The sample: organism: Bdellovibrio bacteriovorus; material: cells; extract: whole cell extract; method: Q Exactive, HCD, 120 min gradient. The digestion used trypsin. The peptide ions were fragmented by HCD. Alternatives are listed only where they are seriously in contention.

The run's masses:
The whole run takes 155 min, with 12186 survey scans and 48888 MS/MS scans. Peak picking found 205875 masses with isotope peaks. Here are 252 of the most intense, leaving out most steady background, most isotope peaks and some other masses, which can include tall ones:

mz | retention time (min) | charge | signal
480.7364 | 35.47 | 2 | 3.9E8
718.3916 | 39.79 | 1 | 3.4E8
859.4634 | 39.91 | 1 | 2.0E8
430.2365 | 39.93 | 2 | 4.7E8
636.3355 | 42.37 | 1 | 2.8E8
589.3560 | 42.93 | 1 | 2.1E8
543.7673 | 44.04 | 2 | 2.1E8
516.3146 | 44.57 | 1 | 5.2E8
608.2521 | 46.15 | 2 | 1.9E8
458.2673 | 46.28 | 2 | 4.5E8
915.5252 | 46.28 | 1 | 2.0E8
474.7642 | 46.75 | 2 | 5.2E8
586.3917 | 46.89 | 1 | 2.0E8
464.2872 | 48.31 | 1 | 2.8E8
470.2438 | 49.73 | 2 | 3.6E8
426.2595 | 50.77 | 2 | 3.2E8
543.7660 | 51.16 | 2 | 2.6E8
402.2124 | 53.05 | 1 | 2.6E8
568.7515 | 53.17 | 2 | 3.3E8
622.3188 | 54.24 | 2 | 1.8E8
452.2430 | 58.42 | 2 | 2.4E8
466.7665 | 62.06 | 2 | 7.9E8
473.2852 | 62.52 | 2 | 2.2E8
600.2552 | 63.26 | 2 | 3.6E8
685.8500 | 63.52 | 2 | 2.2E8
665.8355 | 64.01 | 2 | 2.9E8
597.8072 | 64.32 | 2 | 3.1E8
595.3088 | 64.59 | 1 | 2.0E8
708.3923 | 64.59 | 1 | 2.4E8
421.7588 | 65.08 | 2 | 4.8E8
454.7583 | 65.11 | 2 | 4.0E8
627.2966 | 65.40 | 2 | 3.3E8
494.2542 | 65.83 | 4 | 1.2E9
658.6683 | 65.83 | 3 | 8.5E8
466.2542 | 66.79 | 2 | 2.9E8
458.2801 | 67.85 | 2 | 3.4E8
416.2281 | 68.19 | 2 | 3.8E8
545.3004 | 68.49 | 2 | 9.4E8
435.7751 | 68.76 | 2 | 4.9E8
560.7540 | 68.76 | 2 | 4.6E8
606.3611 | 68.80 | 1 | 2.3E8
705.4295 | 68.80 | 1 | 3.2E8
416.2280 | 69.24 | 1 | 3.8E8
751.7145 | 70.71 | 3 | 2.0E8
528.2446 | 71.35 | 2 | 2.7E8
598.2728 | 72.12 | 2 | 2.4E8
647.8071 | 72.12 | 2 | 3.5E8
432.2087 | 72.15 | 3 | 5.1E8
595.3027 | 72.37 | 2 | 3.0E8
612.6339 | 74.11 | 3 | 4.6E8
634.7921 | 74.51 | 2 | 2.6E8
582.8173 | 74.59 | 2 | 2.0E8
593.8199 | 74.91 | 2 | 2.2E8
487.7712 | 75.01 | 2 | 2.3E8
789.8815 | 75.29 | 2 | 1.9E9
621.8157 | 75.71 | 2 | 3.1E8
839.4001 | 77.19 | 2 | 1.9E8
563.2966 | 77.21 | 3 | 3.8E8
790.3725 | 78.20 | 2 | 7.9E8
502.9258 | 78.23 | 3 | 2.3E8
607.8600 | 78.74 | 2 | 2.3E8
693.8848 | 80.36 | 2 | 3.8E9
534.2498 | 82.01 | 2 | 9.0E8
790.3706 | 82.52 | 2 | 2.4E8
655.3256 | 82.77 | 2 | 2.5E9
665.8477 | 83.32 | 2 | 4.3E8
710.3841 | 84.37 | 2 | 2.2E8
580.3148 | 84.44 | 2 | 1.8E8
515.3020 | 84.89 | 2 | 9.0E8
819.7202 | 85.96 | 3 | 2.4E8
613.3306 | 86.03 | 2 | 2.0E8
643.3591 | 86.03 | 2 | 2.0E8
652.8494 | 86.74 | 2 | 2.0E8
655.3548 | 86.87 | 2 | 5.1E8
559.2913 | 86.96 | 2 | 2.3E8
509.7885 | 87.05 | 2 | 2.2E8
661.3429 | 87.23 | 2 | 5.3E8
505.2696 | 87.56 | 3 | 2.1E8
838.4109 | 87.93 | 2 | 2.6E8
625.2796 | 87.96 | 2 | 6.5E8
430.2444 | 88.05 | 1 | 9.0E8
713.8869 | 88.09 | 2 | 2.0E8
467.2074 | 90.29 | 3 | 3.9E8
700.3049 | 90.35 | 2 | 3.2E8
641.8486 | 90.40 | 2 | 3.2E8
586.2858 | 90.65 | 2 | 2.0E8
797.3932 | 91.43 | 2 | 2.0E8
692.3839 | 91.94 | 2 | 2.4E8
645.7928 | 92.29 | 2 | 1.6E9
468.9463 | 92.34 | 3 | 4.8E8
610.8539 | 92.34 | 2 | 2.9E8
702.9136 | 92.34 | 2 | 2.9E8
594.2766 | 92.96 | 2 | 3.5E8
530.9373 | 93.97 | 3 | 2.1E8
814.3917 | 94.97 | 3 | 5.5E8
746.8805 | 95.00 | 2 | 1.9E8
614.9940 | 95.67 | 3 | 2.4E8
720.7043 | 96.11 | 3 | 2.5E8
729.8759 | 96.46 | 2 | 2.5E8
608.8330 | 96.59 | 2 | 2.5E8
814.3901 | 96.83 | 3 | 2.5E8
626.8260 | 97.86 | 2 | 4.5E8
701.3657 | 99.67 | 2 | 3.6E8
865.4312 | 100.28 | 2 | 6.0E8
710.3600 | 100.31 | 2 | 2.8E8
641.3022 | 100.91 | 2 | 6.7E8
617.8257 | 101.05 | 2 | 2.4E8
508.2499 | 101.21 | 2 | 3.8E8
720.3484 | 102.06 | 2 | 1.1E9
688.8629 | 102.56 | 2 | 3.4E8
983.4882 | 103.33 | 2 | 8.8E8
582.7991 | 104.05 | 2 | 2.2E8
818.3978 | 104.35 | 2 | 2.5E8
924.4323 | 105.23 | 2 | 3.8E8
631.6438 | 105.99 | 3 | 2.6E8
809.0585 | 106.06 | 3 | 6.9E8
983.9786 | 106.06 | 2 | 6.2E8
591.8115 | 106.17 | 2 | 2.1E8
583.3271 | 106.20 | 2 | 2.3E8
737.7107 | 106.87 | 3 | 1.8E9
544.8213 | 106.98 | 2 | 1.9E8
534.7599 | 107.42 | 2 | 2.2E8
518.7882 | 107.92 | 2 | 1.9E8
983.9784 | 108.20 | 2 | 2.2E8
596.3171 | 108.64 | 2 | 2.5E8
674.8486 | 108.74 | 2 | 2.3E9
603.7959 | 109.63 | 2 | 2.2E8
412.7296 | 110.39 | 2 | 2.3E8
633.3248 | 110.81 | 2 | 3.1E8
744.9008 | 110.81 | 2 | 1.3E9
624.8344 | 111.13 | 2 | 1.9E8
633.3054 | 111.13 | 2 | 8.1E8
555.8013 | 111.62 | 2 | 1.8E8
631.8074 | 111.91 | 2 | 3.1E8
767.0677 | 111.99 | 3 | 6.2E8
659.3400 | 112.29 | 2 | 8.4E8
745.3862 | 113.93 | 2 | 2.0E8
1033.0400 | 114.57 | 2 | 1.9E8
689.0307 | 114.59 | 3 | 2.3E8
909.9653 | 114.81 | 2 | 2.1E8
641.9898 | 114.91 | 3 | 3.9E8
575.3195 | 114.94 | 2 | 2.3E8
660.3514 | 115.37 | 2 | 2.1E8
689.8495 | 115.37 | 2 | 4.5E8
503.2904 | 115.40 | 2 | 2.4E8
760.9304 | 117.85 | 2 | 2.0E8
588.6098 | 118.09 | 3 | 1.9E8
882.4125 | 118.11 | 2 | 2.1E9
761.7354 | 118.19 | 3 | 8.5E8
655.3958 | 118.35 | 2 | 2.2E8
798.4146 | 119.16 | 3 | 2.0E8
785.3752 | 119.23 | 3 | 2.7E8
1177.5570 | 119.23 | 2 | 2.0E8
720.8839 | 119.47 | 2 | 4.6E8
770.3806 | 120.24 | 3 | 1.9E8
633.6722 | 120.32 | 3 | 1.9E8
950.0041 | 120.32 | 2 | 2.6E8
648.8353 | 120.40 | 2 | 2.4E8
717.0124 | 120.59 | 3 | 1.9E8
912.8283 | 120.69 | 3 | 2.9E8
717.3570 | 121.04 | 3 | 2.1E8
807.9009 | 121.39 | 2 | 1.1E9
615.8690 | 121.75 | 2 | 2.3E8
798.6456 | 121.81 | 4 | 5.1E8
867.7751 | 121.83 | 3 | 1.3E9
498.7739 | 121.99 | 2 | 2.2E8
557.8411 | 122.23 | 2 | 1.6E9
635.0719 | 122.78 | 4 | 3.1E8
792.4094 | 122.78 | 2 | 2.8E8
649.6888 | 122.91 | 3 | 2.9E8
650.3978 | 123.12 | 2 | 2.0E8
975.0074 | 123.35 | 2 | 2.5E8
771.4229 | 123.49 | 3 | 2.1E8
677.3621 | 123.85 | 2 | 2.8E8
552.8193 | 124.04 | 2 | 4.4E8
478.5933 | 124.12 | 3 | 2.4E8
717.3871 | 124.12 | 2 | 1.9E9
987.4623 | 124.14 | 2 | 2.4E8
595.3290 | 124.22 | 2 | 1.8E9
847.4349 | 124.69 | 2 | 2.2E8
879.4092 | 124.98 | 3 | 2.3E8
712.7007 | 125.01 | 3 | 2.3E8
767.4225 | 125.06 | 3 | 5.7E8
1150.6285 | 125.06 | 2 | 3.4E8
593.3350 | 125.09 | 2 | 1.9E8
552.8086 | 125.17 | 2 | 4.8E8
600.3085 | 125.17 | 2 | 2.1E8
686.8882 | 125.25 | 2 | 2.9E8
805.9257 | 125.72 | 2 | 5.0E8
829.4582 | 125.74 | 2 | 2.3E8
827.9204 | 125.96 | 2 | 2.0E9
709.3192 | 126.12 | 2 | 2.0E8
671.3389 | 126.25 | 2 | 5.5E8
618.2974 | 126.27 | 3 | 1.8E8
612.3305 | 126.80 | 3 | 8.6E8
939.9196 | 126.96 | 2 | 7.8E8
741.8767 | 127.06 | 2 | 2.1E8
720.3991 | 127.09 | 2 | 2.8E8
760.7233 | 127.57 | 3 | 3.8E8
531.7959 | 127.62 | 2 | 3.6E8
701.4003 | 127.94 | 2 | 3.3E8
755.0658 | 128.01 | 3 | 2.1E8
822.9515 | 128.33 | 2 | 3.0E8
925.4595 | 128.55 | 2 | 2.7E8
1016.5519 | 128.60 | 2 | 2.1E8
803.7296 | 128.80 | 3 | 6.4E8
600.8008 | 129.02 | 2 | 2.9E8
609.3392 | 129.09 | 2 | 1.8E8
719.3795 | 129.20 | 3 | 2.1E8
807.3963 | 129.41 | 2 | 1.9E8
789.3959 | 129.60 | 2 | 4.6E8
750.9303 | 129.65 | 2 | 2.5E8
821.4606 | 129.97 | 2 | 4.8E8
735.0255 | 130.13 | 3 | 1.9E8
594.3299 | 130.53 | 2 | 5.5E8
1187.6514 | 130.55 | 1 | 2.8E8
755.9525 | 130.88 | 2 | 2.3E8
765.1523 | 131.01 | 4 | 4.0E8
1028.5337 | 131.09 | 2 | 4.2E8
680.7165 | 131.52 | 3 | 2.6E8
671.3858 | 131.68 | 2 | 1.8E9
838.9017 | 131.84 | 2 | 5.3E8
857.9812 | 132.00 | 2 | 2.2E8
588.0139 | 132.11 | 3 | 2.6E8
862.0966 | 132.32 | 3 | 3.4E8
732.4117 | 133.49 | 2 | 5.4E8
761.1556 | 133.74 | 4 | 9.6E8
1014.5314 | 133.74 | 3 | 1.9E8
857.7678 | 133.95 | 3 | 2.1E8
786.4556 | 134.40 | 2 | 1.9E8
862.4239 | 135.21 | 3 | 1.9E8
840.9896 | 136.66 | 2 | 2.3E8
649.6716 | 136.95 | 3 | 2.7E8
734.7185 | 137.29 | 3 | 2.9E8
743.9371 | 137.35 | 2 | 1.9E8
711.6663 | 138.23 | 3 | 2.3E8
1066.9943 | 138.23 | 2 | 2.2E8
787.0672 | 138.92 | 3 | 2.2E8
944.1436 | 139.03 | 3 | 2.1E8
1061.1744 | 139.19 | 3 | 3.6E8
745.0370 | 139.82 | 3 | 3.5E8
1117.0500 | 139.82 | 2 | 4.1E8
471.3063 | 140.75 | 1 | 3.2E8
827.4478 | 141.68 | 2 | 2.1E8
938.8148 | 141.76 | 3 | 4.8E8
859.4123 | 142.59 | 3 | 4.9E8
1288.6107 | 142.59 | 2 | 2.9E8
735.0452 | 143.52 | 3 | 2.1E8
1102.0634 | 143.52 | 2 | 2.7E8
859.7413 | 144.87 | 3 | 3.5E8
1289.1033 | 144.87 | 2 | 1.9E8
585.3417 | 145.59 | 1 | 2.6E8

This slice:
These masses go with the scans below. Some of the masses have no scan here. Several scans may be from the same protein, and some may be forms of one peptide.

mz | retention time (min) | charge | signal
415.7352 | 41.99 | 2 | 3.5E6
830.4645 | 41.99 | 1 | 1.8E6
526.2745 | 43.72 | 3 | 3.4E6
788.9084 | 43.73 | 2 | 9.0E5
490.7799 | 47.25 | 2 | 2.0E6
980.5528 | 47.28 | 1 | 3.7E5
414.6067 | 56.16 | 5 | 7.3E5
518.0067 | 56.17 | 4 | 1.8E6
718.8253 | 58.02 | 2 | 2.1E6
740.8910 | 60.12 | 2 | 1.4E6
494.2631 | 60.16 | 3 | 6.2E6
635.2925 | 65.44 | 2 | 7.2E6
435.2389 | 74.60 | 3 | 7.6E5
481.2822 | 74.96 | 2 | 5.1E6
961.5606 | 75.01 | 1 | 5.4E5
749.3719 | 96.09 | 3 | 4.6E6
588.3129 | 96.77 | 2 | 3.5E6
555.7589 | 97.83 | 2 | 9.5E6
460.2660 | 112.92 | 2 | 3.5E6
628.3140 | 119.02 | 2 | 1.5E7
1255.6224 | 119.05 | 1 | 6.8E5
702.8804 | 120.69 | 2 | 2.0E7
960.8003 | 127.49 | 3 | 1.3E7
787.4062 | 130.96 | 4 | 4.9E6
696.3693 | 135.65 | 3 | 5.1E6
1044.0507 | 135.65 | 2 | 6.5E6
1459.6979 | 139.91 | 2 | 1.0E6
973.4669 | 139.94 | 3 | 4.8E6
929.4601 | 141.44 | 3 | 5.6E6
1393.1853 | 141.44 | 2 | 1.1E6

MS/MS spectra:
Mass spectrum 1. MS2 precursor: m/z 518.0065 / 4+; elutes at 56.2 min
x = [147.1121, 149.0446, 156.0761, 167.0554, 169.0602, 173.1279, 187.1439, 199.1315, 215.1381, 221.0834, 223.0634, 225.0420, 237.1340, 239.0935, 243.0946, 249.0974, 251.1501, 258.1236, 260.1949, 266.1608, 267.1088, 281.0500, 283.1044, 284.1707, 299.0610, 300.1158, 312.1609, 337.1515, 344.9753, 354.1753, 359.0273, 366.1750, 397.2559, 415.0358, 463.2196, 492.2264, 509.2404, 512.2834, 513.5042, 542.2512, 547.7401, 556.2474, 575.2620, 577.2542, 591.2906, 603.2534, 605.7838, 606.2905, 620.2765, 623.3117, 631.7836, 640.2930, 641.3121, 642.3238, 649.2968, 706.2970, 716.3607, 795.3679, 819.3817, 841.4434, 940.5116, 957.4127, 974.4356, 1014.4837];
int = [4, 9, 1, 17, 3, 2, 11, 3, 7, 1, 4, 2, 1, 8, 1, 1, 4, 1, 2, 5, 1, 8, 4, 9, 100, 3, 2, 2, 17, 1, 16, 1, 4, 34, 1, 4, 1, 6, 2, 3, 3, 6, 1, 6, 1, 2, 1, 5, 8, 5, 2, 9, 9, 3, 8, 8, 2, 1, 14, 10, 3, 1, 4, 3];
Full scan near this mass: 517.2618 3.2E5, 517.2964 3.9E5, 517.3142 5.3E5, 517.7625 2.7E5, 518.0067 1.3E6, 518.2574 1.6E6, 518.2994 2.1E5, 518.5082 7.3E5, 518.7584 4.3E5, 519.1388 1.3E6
Match: EGNVHTPQEHVSIEDLHK
Probability: 90%
From: Succinyl-diaminopimelate desuccinylase (dapE, Q6MRF8)
Interpreted peaks: y1 147.1121; b2-18 169.0602; y3^2 199.1315; y2-18 266.1608; b3-18 283.1044; y2 284.1707; y5-18^2 312.1609; y3 397.2559; y4 512.2834; prec-18^4 513.5042; b10-18^2 556.2474; b11-18^2 605.7838; b6-18 620.2765; y5-18 623.3117; b12-18^2 649.2968; y12^2 716.3607; y7 841.4434; y8 940.5116; b9-18 974.4356

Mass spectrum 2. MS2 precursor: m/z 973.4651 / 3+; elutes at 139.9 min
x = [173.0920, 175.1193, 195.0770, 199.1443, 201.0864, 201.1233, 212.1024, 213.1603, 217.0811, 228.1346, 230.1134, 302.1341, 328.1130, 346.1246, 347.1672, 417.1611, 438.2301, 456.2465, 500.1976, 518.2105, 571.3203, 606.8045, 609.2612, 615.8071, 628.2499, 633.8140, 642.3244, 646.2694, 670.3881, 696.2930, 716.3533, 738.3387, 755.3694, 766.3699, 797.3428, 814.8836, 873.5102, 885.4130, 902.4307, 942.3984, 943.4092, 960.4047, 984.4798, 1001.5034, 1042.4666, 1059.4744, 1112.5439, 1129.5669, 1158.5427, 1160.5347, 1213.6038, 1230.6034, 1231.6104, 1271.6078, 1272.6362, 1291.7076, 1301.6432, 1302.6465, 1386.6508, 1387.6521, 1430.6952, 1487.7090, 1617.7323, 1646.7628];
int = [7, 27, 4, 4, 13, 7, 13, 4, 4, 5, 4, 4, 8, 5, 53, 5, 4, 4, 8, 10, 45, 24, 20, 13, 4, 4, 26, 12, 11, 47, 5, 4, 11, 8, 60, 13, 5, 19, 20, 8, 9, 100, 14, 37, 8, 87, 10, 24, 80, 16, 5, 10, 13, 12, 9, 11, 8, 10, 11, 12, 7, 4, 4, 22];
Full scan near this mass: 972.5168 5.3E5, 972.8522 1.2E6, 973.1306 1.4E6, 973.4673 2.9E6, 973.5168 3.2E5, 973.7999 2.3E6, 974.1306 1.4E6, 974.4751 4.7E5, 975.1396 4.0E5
Match: VGIGEANNFVQTAETDIVVYTSFDGDR selected as M+1
Probability: 99%
From: Putative cytochrome c biogenesis protein (Bd1604, Q6MMM2)
Interpreted peaks: internal TA 173.0920; y1 175.1193; internal VV 199.1443; internal EA 201.0864; internal QT-18 212.1024; internal IV 213.1603; internal TD 217.0811; internal VQ 228.1346; internal QT 230.1134; internal TAE 302.1341; internal ETD-18 328.1130; internal ETD 346.1246; y3 347.1672; internal AETD 417.1611; b5-18 438.2301; b5 456.2465; y5 609.2612; y6 696.2930; b8-17 738.3387; b8 755.3694; y7 797.3428; b9-17 885.4130; b9 902.4307; y8-18 942.3984; y8-18 isotope 943.4092; y8 960.4047; b10-17 984.4798; b10 1001.5034; y9 1059.4744; b11-17 1112.5439; b11 1129.5669; y10 1158.5427; b12 1230.6034; b12 isotope 1231.6104; b13 1301.6432; b13 isotope 1302.6465; y12 1386.6508; y12 isotope 1387.6521; b14 1430.6952; y13 1487.7090; b16 1646.7628

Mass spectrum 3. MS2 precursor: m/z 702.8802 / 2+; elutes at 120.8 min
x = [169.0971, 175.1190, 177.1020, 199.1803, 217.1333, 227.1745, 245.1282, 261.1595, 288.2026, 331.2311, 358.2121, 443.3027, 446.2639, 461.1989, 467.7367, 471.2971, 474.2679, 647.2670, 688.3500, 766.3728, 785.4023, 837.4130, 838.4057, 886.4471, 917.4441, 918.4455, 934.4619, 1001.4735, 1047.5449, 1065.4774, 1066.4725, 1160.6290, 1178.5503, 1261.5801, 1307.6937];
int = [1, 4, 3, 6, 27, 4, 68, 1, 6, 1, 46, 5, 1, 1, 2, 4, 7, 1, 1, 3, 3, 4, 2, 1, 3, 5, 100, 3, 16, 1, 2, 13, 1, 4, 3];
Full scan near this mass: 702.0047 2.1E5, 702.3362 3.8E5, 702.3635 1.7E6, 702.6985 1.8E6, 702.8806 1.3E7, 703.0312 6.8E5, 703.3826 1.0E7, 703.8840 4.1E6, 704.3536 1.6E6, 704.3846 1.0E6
Match: PFIIPAYEGEIR
Probability: 99%
From: Putative cytochrome c biogenesis protein (Bd1604, Q6MMM2)
Interpreted peaks: internal PA 169.0971; y1 175.1190; internal II-28 199.1803; a2 217.1333; internal II 227.1745; b2 245.1282; internal FI 261.1595; y2 288.2026; b3 358.2121; a4 443.3027; internal PAYE 461.1989; y8^2 467.7367; b4 471.2971; y4 474.2679; internal PAYEGE 647.2670; y6 766.3728; y7 837.4130; y8-17 917.4441; y8 934.4619; y9 1047.5449; y10 1160.6290; y11 1307.6937

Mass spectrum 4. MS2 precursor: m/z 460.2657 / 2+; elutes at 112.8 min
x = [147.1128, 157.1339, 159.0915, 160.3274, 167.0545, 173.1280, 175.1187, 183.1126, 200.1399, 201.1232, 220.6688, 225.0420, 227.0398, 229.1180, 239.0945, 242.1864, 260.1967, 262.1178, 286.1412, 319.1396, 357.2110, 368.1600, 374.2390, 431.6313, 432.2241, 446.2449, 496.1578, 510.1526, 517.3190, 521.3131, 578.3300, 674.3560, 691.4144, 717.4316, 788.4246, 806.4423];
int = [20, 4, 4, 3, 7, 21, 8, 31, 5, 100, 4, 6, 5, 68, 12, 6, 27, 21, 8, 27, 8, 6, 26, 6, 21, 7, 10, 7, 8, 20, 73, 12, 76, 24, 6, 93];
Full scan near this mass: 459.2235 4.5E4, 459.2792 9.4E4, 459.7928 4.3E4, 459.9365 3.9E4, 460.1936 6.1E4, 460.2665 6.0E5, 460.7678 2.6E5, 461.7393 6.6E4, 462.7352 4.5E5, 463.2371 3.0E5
Match: IDLGFNLK
Probability: 99%
From: Putative cytochrome c biogenesis protein (Bd1604, Q6MMM2)
Interpreted peaks: y1 147.1128; a2 201.1232; b2 229.1180; y2-18 242.1864; y2 260.1967; internal FN 262.1178; internal DLG 286.1412; internal GFN 319.1396; y3-17 357.2110; y3 374.2390; internal LGFN 432.2241; y4 521.3131; y5 578.3300; y6 691.4144; y7-18 788.4246; y7 806.4423

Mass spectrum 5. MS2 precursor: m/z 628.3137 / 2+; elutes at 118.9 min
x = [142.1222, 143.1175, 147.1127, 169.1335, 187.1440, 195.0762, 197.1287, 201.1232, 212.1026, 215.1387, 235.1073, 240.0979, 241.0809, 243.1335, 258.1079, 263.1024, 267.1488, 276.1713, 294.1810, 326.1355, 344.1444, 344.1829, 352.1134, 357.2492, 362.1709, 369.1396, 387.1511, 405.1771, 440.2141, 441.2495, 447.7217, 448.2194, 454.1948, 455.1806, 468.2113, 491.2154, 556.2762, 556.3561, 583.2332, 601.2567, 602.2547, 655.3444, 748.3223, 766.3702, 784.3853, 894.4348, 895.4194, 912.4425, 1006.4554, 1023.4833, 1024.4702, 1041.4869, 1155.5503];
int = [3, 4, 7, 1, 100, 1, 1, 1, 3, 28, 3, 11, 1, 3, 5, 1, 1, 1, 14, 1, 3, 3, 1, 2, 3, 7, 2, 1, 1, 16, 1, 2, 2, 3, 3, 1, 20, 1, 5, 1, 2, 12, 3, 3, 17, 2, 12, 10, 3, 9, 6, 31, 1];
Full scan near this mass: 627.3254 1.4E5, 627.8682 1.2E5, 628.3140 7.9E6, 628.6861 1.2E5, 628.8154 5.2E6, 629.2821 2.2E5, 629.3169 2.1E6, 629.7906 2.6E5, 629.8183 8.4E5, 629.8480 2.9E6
Match: TLEQEVDFFK
Probability: 99%
From: Putative cytochrome c biogenesis protein (Bd1604, Q6MMM2)
Interpreted peaks: y1 147.1127; a2 187.1440; b2-18 197.1287; b2 215.1387; internal DF-28 235.1073; internal EQ-18 240.0979; internal LE 243.1335; internal EQ 258.1079; internal DF 263.1024; y2-18 276.1713; y2 294.1810; internal EVD-18 326.1355; internal EVD 344.1444; b3 344.1829; internal VDF 362.1709; internal EQE-18 369.1396; internal EQE 387.1511; y3 441.2495; y7-18^2 447.7217; internal EVDF 491.2154; y4 556.2762; y5 655.3444; y6-18 766.3702; y6 784.3853; y7-18 894.4348; y7-17 895.4194; y7 912.4425; y8-18 1023.4833; y8-17 1024.4702; y8 1041.4869

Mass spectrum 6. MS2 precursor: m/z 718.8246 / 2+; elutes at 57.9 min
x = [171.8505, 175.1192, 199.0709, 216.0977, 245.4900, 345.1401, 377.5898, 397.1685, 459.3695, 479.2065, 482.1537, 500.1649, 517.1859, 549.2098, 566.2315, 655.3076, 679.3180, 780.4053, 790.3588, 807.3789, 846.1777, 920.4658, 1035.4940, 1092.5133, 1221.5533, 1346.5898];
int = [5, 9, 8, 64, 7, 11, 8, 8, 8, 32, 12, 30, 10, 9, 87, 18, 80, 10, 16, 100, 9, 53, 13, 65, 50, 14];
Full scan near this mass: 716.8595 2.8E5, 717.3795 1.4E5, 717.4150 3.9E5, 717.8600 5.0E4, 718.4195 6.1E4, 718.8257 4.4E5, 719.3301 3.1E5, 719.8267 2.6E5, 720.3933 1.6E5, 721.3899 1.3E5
Match: TNEGDIQISGSC(+57.02)R
Probability: 99%
From: Succinyl-diaminopimelate desuccinylase (dapE, Q6MRF8)
Interpreted peaks: y1 175.1192; b2-17 199.0709; b2 216.0977; b3 345.1401; y4 479.2065; b5-17 500.1649; b5 517.1859; y5-17 549.2098; y5 566.2315; y6 679.3180; y7-17 790.3588; y7 807.3789; y8 920.4658; y9 1035.4940; y10 1092.5133; y11 1221.5533

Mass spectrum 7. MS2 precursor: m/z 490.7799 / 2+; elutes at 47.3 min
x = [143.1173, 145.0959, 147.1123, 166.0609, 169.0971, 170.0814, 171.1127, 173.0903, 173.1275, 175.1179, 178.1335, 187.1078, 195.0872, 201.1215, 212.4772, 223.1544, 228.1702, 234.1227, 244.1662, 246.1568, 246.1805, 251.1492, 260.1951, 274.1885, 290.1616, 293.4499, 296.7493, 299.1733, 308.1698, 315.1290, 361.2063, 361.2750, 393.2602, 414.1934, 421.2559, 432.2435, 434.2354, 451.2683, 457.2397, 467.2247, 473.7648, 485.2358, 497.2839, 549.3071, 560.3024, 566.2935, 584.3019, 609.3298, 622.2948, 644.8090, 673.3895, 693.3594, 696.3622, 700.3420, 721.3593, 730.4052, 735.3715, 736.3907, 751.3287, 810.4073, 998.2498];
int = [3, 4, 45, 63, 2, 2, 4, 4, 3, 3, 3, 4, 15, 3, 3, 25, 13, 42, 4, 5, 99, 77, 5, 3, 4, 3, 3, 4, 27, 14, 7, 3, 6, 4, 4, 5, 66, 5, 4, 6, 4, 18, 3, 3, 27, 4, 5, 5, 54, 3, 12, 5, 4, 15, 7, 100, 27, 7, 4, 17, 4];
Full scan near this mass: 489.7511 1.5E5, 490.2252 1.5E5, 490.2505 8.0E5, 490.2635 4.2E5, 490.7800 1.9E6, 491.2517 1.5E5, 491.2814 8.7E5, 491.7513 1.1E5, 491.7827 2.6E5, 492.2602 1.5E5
Match: IHGLGAADVK
Probability: 99%
From: Succinyl-diaminopimelate desuccinylase (dapE, Q6MRF8)
Interpreted peaks: internal GL-28 143.1173; y1 147.1123; internal GL 171.1127; internal HG 195.0872; a2 223.1544; y2-18 228.1702; y2 246.1805; b2 251.1492; b3-18 290.1616; b3 308.1698; internal GAAD 315.1290; y3 361.2063; a4 393.2602; b4 421.2559; y4 432.2435; y9^2 434.2354; b6 549.3071; y6 560.3024; y7 673.3895; y8 730.4052; b8 735.3715

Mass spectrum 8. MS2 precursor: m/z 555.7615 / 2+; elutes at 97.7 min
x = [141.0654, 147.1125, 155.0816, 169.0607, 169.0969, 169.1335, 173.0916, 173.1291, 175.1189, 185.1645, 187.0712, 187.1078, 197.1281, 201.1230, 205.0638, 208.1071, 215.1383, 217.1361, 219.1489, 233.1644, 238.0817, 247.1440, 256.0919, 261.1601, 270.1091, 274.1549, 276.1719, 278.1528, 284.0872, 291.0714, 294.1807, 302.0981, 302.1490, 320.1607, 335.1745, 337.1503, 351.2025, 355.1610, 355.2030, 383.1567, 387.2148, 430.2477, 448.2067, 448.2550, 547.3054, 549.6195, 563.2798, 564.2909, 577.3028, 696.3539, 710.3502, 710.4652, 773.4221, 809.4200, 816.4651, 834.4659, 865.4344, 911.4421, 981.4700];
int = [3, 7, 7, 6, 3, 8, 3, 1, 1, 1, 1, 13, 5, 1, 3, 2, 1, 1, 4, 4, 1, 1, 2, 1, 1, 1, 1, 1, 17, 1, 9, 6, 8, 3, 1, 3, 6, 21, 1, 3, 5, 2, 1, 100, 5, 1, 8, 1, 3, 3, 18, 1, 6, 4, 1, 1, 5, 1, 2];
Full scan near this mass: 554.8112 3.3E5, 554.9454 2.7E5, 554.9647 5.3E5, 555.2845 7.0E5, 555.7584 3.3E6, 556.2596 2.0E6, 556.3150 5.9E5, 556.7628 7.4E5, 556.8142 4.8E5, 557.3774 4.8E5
Match: EGDVFDPGFK
Probability: 99%
From: Putative cytochrome c biogenesis protein (Bd1604, Q6MMM2)
Interpreted peaks: y1 147.1125; internal PG 155.0816; b2-18 169.0607; b2 187.0712; internal VF-28 219.1489; internal VF 247.1440; internal DPG 270.1091; y2-18 276.1719; b3-18 284.0872; y2 294.1807; b3 302.0981; internal PGF 302.1490; y3 351.2025; b4-18 383.1567; y4-18 430.2477; y4 448.2550; y5 563.2798; y6 710.3502; y7 809.4200; y9 981.4700
Likely also present: QPLPVLEGMK/2 at m/z 556.31, with y2 278.1528; y3 335.1745; y5 577.3028; y7 773.4221; b8 834.4659

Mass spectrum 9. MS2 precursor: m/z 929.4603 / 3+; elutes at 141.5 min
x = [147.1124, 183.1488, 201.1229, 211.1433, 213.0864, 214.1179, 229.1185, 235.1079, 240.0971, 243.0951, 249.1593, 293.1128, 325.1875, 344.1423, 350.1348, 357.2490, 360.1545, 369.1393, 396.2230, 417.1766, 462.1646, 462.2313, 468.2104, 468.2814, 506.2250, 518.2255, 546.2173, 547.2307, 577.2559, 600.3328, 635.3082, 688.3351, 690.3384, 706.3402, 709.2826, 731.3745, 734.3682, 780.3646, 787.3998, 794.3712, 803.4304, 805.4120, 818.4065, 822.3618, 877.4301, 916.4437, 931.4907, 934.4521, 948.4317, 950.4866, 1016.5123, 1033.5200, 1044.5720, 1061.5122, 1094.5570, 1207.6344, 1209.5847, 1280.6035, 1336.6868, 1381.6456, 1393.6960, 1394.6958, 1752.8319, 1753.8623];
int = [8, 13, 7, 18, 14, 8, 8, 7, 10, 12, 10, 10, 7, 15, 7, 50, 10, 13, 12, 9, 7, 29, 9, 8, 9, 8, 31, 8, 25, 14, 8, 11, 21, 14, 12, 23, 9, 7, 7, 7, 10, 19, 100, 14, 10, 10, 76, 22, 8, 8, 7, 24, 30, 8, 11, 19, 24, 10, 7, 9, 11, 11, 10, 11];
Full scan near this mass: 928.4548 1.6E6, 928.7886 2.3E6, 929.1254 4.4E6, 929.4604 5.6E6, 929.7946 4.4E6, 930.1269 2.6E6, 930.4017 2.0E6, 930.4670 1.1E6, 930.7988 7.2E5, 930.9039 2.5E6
Match: AAAYESLVEVPDFGEYLISMNEPLK selected as M+1
Probability: 99%
From: Putative cytochrome c biogenesis protein (Bd1604, Q6MMM2)
Interpreted peaks: y1 147.1124; internal PL-28 183.1488; internal SL 201.1229; internal PL 211.1433; internal PD 213.0864; b3 214.1179; internal VE 229.1185; internal AY 235.1079; internal YE 293.1128; internal GEY 350.1348; y3 357.2490; internal PDF 360.1545; internal PDFG 417.1766; internal SMNE 462.1646; y4-18 468.2814; b5 506.2250; internal PDFGE 546.2173; y5 600.3328; b7-18 688.3351; b7 706.3402; internal PDFGEY 709.2826; y6 731.3745; b8-18 787.3998; b8 805.4120; y7 818.4065; b9-18 916.4437; y8 931.4907; b9 934.4521; b10 1033.5200; y9 1044.5720; y10 1207.6344; y11 1336.6868; y12 1393.6960; y12 isotope 1394.6958; y15 1752.8319

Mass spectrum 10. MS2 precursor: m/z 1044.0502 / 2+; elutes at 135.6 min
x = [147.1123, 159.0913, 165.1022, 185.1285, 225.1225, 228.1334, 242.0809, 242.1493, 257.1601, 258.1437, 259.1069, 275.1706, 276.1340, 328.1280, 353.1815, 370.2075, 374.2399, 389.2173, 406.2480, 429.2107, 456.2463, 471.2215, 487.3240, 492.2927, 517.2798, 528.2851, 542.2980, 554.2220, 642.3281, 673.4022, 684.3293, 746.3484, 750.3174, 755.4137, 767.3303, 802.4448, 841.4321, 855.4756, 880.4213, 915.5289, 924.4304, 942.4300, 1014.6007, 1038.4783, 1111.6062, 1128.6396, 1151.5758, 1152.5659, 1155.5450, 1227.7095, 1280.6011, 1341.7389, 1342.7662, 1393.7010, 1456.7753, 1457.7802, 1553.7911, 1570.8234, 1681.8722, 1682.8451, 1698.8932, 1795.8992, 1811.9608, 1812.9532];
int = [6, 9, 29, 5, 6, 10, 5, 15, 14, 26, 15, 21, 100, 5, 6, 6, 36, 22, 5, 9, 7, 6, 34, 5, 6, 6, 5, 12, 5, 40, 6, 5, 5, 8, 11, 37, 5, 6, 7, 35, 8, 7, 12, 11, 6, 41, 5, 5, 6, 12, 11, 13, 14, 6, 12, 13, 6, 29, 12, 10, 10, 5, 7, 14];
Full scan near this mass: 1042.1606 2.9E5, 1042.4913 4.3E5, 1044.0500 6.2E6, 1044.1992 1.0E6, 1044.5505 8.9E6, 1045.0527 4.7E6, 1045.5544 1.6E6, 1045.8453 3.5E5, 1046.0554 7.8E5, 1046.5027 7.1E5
Match: FQLQNDNVNVIEWLVQK
Probability: 99%
From: Putative cytochrome c biogenesis protein (Bd1604, Q6MMM2)
Interpreted peaks: y1 147.1123; imm W 159.0913; internal VQ 228.1334; internal QL 242.1493; y2-18 257.1601; y2-17 258.1437; b2-17 259.1069; y2 275.1706; b2 276.1340; internal QLQ 370.2075; y3 374.2399; b3 389.2173; internal IEW 429.2107; internal NVIE 456.2463; internal LQND 471.2215; y4 487.3240; b4 517.2798; internal VIEW 528.2851; internal IEWL 542.2980; y5 673.4022; b6 746.3484; y6 802.4448; y14-17^2 841.4321; y7 915.5289; b8-17 942.4300; y8 1014.6007; y9-17 1111.6062; y9 1128.6396; b10-17 1155.5450; y10 1227.7095; y11 1341.7389; y12 1456.7753; y12 isotope 1457.7802; y13-17 1553.7911; y13 1570.8234; y14 1698.8932; b15-17 1795.8992; y15 1811.9608

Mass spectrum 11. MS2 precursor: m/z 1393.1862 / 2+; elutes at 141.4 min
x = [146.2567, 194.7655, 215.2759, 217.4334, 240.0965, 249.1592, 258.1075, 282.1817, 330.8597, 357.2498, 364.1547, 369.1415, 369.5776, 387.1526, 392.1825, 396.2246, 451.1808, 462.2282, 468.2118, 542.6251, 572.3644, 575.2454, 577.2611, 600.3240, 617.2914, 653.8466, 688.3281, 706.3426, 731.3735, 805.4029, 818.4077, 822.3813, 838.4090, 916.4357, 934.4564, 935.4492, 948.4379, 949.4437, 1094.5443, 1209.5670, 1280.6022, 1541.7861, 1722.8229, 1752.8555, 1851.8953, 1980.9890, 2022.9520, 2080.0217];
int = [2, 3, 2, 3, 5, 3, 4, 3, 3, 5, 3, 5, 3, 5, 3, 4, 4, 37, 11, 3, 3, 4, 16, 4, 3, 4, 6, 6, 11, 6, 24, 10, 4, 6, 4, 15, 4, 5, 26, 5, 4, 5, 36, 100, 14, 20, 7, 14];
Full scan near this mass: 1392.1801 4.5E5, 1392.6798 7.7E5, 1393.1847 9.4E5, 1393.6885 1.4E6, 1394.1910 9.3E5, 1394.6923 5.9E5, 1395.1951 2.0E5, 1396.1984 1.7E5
Match: AAAYESLVEVPDFGEYLISMNEPLK
Probability: 90%
From: Putative cytochrome c biogenesis protein (Bd1604, Q6MMM2)
Interpreted peaks: y3 357.2498; internal AYES 451.1808; b6-18 575.2454; y5 600.3240; b7-18 688.3281; b7 706.3426; y6 731.3735; b8 805.4029; y7 818.4077; b9-18 916.4357; b9 934.4564; y15 1752.8555; y16 1851.8953; y17 1980.9890; y18 2080.0217

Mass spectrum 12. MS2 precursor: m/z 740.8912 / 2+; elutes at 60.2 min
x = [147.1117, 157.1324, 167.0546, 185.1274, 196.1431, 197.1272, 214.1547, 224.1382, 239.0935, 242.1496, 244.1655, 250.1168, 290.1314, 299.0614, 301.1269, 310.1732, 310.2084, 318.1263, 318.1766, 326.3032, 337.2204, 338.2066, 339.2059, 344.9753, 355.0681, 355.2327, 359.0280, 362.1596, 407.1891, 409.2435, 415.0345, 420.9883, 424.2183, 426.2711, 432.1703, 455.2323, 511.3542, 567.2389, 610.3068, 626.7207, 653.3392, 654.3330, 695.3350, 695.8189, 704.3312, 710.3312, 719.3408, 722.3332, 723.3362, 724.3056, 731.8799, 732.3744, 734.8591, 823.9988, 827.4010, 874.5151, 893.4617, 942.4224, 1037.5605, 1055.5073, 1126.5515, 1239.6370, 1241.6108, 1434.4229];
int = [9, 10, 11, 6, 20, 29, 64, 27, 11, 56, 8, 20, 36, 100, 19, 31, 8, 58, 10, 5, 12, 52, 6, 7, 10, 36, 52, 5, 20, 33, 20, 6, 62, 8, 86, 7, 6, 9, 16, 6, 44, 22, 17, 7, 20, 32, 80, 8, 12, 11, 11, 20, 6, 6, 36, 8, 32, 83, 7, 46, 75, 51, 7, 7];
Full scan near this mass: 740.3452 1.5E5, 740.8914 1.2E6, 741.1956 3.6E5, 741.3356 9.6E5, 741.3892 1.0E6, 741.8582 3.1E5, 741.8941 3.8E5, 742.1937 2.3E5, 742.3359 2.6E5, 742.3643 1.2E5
Match: QLIAIDSSPTHGNK
Probability: 99%
From: Succinyl-diaminopimelate desuccinylase (dapE, Q6MRF8)
Interpreted peaks: y1 147.1117; internal IA-28 157.1324; internal IA 185.1274; a2 214.1547; b2-18 224.1382; b2 242.1496; y3 318.1766; b3-18 337.2204; b3-17 338.2066; b3 355.2327; b4-17 409.2435; b4 426.2711; y4 455.2323; y6 653.3392; y7-17 723.3362; prec-18^2 731.8799; prec-17^2 732.3744; y8 827.4010; y9 942.4224; y10 1055.5073; y11 1126.5515; y12 1239.6370

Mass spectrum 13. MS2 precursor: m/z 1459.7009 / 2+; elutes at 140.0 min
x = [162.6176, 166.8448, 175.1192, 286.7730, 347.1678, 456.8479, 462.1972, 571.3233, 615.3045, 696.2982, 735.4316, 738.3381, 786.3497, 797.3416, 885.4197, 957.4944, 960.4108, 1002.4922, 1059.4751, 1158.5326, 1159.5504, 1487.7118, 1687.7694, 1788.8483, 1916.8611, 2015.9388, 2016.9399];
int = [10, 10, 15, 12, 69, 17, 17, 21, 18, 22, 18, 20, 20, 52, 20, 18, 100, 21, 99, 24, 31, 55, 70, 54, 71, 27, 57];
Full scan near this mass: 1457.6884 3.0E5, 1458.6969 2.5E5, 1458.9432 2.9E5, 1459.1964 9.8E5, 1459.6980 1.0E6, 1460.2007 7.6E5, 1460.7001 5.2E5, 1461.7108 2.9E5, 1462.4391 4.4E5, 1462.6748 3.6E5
Match: VGIGEANNFVQTAETDIVVYTSFDGDR selected as M+1
Probability: 95%
From: Putative cytochrome c biogenesis protein (Bd1604, Q6MMM2)
Interpreted peaks: y1 175.1192; y3 347.1678; y4 462.1972; y6 696.2982; b8-17 738.3381; y7 797.3416; b9-17 885.4197; y8 960.4108; y9 1059.4751; y10 1158.5326; y13 1487.7118; y15 1687.7694; y16 1788.8483; y17 1916.8611; y18 2015.9388; y18 isotope 2016.9399

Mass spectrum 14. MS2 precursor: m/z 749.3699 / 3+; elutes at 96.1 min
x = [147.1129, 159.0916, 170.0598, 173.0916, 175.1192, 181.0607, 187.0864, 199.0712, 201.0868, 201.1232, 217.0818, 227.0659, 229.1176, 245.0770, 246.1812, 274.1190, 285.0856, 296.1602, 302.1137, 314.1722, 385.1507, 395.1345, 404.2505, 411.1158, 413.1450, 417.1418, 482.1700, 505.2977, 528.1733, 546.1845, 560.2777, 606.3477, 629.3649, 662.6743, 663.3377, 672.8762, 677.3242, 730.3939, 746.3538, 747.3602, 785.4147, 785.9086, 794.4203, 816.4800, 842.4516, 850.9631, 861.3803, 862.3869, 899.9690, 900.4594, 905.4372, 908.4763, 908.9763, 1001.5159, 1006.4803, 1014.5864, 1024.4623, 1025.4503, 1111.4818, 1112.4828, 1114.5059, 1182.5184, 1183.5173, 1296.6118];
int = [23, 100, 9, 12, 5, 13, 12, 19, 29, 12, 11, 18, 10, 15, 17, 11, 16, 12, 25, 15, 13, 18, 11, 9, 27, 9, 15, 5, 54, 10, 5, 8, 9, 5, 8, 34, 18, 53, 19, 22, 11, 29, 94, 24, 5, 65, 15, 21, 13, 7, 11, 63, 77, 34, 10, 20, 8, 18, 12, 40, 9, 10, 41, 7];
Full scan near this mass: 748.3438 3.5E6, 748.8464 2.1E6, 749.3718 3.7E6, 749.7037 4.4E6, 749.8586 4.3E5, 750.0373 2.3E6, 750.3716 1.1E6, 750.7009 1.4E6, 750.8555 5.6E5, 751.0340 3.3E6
Match: EDWDLQDSSRPTPLTTSAVK
Probability: 99%
From: Putative cytochrome c biogenesis protein (Bd1604, Q6MMM2)
Interpreted peaks: y1 147.1129; imm W 159.0916; internal DL-28 201.1232; a2 217.0818; b2-18 227.0659; internal DL 229.1176; b2 245.0770; y2 246.1812; internal DW-28 274.1190; internal PTP 296.1602; internal DW 302.1137; y4 404.2505; b3-18 413.1450; internal DWD 417.1418; y5 505.2977; b4-18 528.1733; b4 546.1845; y6 606.3477; y12^2 629.3649; y13^2 672.8762; y14^2 730.3939; y15-18^2 785.4147; y15-17^2 785.9086; y15^2 794.4203; y8 816.4800; y16-17^2 842.4516; y16^2 850.9631; y17-17^2 899.9690; y17^2 908.4763; y17^2 isotope 908.9763; y18^2 1001.5159; y10 1014.5864

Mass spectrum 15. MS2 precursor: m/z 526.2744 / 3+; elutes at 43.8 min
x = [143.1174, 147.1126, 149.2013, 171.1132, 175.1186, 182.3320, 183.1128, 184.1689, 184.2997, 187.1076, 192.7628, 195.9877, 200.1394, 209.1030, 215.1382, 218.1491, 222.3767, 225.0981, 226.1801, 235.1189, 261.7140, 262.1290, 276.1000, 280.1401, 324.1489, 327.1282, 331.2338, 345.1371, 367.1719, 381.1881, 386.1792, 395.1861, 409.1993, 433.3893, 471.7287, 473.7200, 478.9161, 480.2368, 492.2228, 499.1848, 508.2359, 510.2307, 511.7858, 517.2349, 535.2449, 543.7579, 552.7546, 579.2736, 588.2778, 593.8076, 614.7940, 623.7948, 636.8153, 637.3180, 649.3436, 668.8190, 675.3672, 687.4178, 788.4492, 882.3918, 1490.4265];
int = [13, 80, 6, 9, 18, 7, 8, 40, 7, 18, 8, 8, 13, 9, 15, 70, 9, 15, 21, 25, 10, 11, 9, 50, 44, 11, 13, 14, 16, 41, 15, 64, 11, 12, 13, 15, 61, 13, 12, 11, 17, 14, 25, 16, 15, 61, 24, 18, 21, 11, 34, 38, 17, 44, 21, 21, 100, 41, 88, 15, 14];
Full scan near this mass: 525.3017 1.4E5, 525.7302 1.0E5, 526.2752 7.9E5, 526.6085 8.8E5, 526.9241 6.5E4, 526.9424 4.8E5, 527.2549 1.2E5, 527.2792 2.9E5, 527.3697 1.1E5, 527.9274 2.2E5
Match: AAHSSTPHLGESAIAK
Probability: 99%
From: Succinyl-diaminopimelate desuccinylase (dapE, Q6MRF8)
Interpreted peaks: internal LG-28 143.1174; y1 147.1126; internal LG 171.1132; y2-18 200.1394; internal AH 209.1030; y2 218.1491; internal HS 225.0981; internal PH 235.1189; b3-18 262.1290; b3 280.1401; y3 331.2338; b4 367.1719; b8-18^2 386.1792; b8^2 395.1861; y14^3 478.9161; b10^2 480.2368; y10^2 511.7858; b12-18^2 579.2736; b12^2 588.2778; b13-18^2 614.7940; b13^2 623.7948; y13^2 649.3436; y7 675.3672; y8 788.4492

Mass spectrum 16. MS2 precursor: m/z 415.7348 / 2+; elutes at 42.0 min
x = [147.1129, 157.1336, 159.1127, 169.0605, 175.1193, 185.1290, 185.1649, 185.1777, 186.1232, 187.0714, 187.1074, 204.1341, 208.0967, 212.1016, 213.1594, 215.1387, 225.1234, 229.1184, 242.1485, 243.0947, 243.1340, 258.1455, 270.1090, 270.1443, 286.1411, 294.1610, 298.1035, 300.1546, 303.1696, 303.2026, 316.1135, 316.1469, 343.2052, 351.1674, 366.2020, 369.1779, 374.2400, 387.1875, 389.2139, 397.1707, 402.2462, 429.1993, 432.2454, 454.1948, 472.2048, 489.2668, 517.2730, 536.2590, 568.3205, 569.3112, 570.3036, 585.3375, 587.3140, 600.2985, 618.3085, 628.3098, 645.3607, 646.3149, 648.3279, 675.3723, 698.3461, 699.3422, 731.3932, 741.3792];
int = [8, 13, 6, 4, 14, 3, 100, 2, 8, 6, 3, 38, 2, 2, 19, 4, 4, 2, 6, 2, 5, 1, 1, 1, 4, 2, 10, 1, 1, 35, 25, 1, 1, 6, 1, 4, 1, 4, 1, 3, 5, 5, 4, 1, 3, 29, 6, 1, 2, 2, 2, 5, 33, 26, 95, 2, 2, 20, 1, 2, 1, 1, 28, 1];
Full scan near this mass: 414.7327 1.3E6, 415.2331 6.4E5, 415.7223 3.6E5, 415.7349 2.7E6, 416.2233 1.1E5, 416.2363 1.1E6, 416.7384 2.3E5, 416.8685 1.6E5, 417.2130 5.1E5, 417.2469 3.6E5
Match: VIEGEVGK
Probability: 99%
From: Putative cytochrome c biogenesis protein (Bd1604, Q6MMM2)
Interpreted peaks: y1 147.1129; internal EG-18 169.0605; a2 185.1649; y2-18 186.1232; internal EG 187.0714; y2-17 187.1074; y2 204.1341; b2 213.1594; internal IE-28 215.1387; internal IE-18 225.1234; internal EV 229.1184; internal IE 243.1340; internal GEV 286.1411; internal EGE-18 298.1035; internal IEG 300.1546; y3 303.2026; internal EGE 316.1135; y7^2 366.2020; internal IEGE 429.1993; y4 432.2454; y5 489.2668; y6-18 600.2985; y6 618.3085; y7 731.3932

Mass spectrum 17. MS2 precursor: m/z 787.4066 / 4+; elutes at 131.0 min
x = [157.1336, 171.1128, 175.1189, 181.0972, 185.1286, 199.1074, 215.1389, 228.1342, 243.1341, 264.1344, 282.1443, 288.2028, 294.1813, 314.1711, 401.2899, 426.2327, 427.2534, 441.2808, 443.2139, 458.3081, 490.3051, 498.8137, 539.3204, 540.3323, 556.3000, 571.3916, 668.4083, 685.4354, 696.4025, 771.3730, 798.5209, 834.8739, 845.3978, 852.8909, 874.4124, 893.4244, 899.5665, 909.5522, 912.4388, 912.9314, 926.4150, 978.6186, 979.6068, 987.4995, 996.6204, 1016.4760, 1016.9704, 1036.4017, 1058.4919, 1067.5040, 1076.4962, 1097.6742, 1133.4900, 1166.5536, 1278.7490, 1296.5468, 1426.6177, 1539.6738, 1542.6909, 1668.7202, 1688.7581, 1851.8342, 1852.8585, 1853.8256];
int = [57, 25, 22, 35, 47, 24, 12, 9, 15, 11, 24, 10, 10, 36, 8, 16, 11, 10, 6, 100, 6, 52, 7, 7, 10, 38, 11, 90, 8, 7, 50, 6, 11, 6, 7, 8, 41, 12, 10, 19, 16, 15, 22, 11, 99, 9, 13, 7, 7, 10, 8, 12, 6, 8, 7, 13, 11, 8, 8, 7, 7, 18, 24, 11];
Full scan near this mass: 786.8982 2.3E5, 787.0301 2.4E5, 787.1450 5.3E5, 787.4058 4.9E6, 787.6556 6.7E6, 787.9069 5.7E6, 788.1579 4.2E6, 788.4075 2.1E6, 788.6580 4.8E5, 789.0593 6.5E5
Match: ALELEFLDHKDDDFYPTTPTLNIGLIR
Probability: 99%
From: Succinyl-diaminopimelate desuccinylase (dapE, Q6MRF8)
Interpreted peaks: a2 157.1336; internal IG 171.1128; y1 175.1189; internal PT-18 181.0972; b2 185.1286; internal PT 199.1074; internal TL 215.1389; internal LN 228.1342; internal LE 243.1341; y2 288.2028; b3 314.1711; y3 401.2899; internal PTLN 426.2327; b4 427.2534; y4-17 441.2808; y4 458.3081; y9-17^2 490.3051; y9^2 498.8137; internal PTLNI 539.3204; y10-18^2 540.3323; b5 556.3000; y5 571.3916; y6-17 668.4083; y6 685.4354; y7 798.5209; y8 899.5665; b15^2 926.4150; y9-18 978.6186; y9 996.6204; b17-18^2 1016.4760; b17-17^2 1016.9704; y10 1097.6742; y12-17 1278.7490; b15 1851.8342

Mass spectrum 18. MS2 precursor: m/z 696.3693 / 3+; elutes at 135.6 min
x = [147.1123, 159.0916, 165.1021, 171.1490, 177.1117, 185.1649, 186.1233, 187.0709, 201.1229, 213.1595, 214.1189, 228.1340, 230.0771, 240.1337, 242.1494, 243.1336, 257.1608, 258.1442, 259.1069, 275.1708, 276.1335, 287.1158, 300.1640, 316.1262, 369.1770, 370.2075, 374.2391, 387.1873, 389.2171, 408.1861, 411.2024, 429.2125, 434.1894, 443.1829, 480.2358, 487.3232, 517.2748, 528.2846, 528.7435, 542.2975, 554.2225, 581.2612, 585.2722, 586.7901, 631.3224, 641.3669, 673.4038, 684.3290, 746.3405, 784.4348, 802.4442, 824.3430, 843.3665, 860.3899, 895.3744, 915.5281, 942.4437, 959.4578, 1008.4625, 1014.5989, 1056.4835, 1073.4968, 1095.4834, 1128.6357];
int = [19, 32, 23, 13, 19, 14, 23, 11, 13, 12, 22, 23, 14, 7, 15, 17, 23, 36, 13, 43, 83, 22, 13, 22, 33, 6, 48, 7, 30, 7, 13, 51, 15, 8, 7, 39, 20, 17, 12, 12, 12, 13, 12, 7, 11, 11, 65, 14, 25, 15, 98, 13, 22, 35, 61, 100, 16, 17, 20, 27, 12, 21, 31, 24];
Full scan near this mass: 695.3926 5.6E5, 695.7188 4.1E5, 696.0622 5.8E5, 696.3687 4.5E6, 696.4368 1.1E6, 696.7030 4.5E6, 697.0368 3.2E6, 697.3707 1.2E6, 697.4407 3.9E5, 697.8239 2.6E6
Same neutral mass as scan 10, at another charge and at about the same time. The peaks in common include scan 10's y2, y3, y4, y5, y6, y7, y8 and y9.
Match: FQLQNDNVNVIEWLVQK
Probability: 99%
From: Putative cytochrome c biogenesis protein (Bd1604, Q6MMM2)
Interpreted peaks: y1 147.1123; imm W 159.0916; internal VI-28 185.1649; internal NV-28 186.1233; internal VI 213.1595; internal NV 214.1189; internal VQ 228.1340; internal ND 230.0771; internal QL 242.1494; internal IE 243.1336; y2-18 257.1608; y2-17 258.1442; b2-17 259.1069; y2 275.1708; b2 276.1335; internal EW 316.1262; internal QLQ 370.2075; y3 374.2391; b3 389.2171; internal IEW-18 411.2024; internal IEW 429.2125; y4 487.3232; b4 517.2748; internal VIEW 528.2846; internal IEWL 542.2975; b5 631.3224; y5 673.4038; b6 746.3405; y6-18 784.4348; y6 802.4442; b7-17 843.3665; b7 860.3899; y7 915.5281; b8 959.4578; y8 1014.5989; b9-17 1056.4835; b9 1073.4968; y9 1128.6357

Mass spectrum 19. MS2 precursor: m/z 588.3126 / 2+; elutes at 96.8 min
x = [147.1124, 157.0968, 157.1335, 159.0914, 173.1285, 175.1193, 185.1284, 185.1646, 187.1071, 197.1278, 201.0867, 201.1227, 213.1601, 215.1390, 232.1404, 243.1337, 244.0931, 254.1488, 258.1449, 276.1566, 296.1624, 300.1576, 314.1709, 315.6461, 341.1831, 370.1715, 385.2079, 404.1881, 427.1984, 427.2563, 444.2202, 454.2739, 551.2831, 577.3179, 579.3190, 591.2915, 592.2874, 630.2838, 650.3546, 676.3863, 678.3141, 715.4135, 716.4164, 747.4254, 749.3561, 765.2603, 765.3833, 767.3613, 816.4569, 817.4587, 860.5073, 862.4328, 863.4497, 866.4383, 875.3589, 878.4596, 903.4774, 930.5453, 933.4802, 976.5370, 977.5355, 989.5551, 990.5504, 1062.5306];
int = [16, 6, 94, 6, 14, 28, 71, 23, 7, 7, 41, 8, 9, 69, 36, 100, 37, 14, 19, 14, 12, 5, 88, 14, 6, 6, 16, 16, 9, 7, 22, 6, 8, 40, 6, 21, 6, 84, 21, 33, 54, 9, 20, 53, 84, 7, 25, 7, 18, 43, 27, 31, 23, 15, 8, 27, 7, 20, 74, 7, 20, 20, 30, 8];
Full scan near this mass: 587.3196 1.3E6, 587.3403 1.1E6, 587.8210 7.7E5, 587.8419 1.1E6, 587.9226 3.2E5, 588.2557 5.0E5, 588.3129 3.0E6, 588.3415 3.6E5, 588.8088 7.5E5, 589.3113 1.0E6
Match: LEALASFGPDR
Probability: 90%
From: Succinyl-diaminopimelate desuccinylase (dapE, Q6MRF8)
Interpreted peaks: y1 175.1193; a2 215.1390; b2 243.1337; b3-18 296.1624; b3 314.1709; y3-17 370.1715; internal EALA 385.2079; y4-17 427.1984; b4 427.2563; y4 444.2202; y5 591.2915; y6 678.3141; y7 749.3561; y8 862.4328; y9 933.4802; y10 1062.5306

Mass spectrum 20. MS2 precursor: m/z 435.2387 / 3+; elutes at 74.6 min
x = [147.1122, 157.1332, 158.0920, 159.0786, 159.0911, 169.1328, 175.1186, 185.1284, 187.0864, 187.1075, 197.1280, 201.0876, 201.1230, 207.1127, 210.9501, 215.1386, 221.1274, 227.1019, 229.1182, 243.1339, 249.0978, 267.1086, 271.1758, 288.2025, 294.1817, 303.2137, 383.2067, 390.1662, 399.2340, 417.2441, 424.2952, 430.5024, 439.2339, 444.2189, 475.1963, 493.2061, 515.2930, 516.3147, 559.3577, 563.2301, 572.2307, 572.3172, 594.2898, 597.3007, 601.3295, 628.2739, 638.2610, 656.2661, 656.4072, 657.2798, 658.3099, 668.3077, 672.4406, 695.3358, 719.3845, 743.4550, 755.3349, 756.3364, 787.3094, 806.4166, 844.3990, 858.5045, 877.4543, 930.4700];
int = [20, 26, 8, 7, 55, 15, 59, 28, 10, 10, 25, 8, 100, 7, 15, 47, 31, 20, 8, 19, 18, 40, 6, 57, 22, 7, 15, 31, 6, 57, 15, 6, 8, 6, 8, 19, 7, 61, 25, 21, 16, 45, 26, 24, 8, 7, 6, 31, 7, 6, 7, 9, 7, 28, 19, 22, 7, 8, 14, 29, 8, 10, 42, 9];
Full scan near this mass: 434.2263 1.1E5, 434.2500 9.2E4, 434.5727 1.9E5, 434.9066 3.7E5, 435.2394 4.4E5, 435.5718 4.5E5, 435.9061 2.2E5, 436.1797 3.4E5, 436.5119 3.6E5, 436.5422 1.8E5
Relative to scan 19, this peptide measures about 128.08 Da heavier. Shared peaks include that scan's b2. Moved by the same mass: scan 19's y4 to 572.3172 (y5 here), y5 to 719.3845 (y6 here), y6 to 806.4166 (y7 here), y7 to 877.4543 (y8 here).
Match: LEALASFGPDRK
Probability: 99%
From: Succinyl-diaminopimelate desuccinylase (dapE, Q6MRF8)
Interpreted peaks: y1 147.1122; a2 215.1386; b2 243.1339; y2 303.2137; y8^2 439.2339; y4 515.2930; y5 572.3172; y6 719.3845; y7 806.4166; y8 877.4543

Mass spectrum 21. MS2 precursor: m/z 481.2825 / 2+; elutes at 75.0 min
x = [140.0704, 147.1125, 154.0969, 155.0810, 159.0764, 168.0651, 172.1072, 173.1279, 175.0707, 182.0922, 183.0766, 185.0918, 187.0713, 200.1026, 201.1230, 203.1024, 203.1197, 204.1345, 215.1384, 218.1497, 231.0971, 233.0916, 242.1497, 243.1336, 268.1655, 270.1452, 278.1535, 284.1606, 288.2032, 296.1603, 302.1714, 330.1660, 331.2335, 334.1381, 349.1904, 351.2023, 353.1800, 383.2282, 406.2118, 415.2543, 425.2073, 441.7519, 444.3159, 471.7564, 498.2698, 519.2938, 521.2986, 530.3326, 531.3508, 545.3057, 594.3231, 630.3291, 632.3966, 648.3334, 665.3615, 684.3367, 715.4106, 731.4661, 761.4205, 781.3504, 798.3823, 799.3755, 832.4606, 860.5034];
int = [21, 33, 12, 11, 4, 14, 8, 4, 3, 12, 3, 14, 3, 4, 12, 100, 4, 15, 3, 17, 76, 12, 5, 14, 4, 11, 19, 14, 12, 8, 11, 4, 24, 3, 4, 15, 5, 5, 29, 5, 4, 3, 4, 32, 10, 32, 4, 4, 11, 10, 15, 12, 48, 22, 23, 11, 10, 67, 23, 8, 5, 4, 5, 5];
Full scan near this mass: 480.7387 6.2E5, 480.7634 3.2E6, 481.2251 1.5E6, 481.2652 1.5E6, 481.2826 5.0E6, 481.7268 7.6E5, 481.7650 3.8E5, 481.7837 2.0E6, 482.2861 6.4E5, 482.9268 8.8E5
Match: TEVTSILAK
Probability: 99%
From: Succinyl-diaminopimelate desuccinylase (dapE, Q6MRF8)
Interpreted peaks: y1 147.1125; y2-17 201.1230; a2 203.1024; y2 218.1497; b2 231.0971; a3 302.1714; b3 330.1660; y3 331.2335; internal TSIL 415.2543; y4 444.3159; y5 531.3508; y6 632.3966; y7 731.4661; y8 860.5034

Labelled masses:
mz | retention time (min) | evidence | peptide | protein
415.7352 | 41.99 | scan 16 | VIEGEVGK | Putative cytochrome c biogenesis protein (Q6MMM2)
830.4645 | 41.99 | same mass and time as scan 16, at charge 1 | VIEGEVGK | Putative cytochrome c biogenesis protein (Q6MMM2)
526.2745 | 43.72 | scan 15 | AAHSSTPHLGESAIAK | dapE
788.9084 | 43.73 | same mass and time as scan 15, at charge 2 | AAHSSTPHLGESAIAK | dapE
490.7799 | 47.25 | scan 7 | IHGLGAADVK | dapE
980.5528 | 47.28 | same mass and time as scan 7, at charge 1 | IHGLGAADVK | dapE
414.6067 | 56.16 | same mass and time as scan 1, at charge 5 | EGNVHTPQEHVSIEDLHK | dapE
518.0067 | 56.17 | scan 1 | EGNVHTPQEHVSIEDLHK | dapE
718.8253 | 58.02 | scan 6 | TNEGDIQISGSC(+57.02)R | dapE
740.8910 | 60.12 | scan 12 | QLIAIDSSPTHGNK | dapE
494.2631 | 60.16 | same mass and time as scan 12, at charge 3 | QLIAIDSSPTHGNK | dapE
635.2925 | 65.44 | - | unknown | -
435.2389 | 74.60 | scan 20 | LEALASFGPDRK | dapE
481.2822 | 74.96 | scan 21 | TEVTSILAK | dapE
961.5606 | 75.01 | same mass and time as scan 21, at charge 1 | TEVTSILAK | dapE
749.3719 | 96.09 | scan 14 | EDWDLQDSSRPTPLTTSAVK | Putative cytochrome c biogenesis protein (Q6MMM2)
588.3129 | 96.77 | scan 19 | LEALASFGPDR | dapE
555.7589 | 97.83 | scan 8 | EGDVFDPGFK | Putative cytochrome c biogenesis protein (Q6MMM2)
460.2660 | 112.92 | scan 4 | IDLGFNLK | Putative cytochrome c biogenesis protein (Q6MMM2)
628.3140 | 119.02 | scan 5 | TLEQEVDFFK | Putative cytochrome c biogenesis protein (Q6MMM2)
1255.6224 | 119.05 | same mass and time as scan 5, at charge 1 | TLEQEVDFFK | Putative cytochrome c biogenesis protein (Q6MMM2)
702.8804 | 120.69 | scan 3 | PFIIPAYEGEIR | Putative cytochrome c biogenesis protein (Q6MMM2)
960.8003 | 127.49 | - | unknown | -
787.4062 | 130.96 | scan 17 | ALELEFLDHKDDDFYPTTPTLNIGLIR | dapE
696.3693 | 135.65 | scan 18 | FQLQNDNVNVIEWLVQK | Putative cytochrome c biogenesis protein (Q6MMM2)
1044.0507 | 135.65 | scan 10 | FQLQNDNVNVIEWLVQK | Putative cytochrome c biogenesis protein (Q6MMM2)
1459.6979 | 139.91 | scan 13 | VGIGEANNFVQTAETDIVVYTSFDGDR selected as M+1 | Putative cytochrome c biogenesis protein (Q6MMM2)
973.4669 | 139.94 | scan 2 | VGIGEANNFVQTAETDIVVYTSFDGDR selected as M+1 | Putative cytochrome c biogenesis protein (Q6MMM2)
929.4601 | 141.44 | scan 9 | AAAYESLVEVPDFGEYLISMNEPLK selected as M+1 | Putative cytochrome c biogenesis protein (Q6MMM2)
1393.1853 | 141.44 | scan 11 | AAAYESLVEVPDFGEYLISMNEPLK | Putative cytochrome c biogenesis protein (Q6MMM2)

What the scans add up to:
- Scans 1, 6, 7, 12, 15, 17, 19, 20 and 21: 9 peptides of Succinyl-diaminopimelate desuccinylase (dapE, Q6MRF8). These scans cover residues 9-22, 101-110, 117-128, 216-231, 288-327, 366-374 and 417-434 of its 448 residues.
- Scans 2, 3, 4, 5, 8, 9, 10, 11, 13, 14, 16 and 18: 9 peptides of Putative cytochrome c biogenesis protein (Bd1604, Q6MMM2). These scans cover residues 117-143, 147-156, 164-175, 189-196, 203-219, 278-287, 303-322, 356-363 and 378-402 of its 471 residues.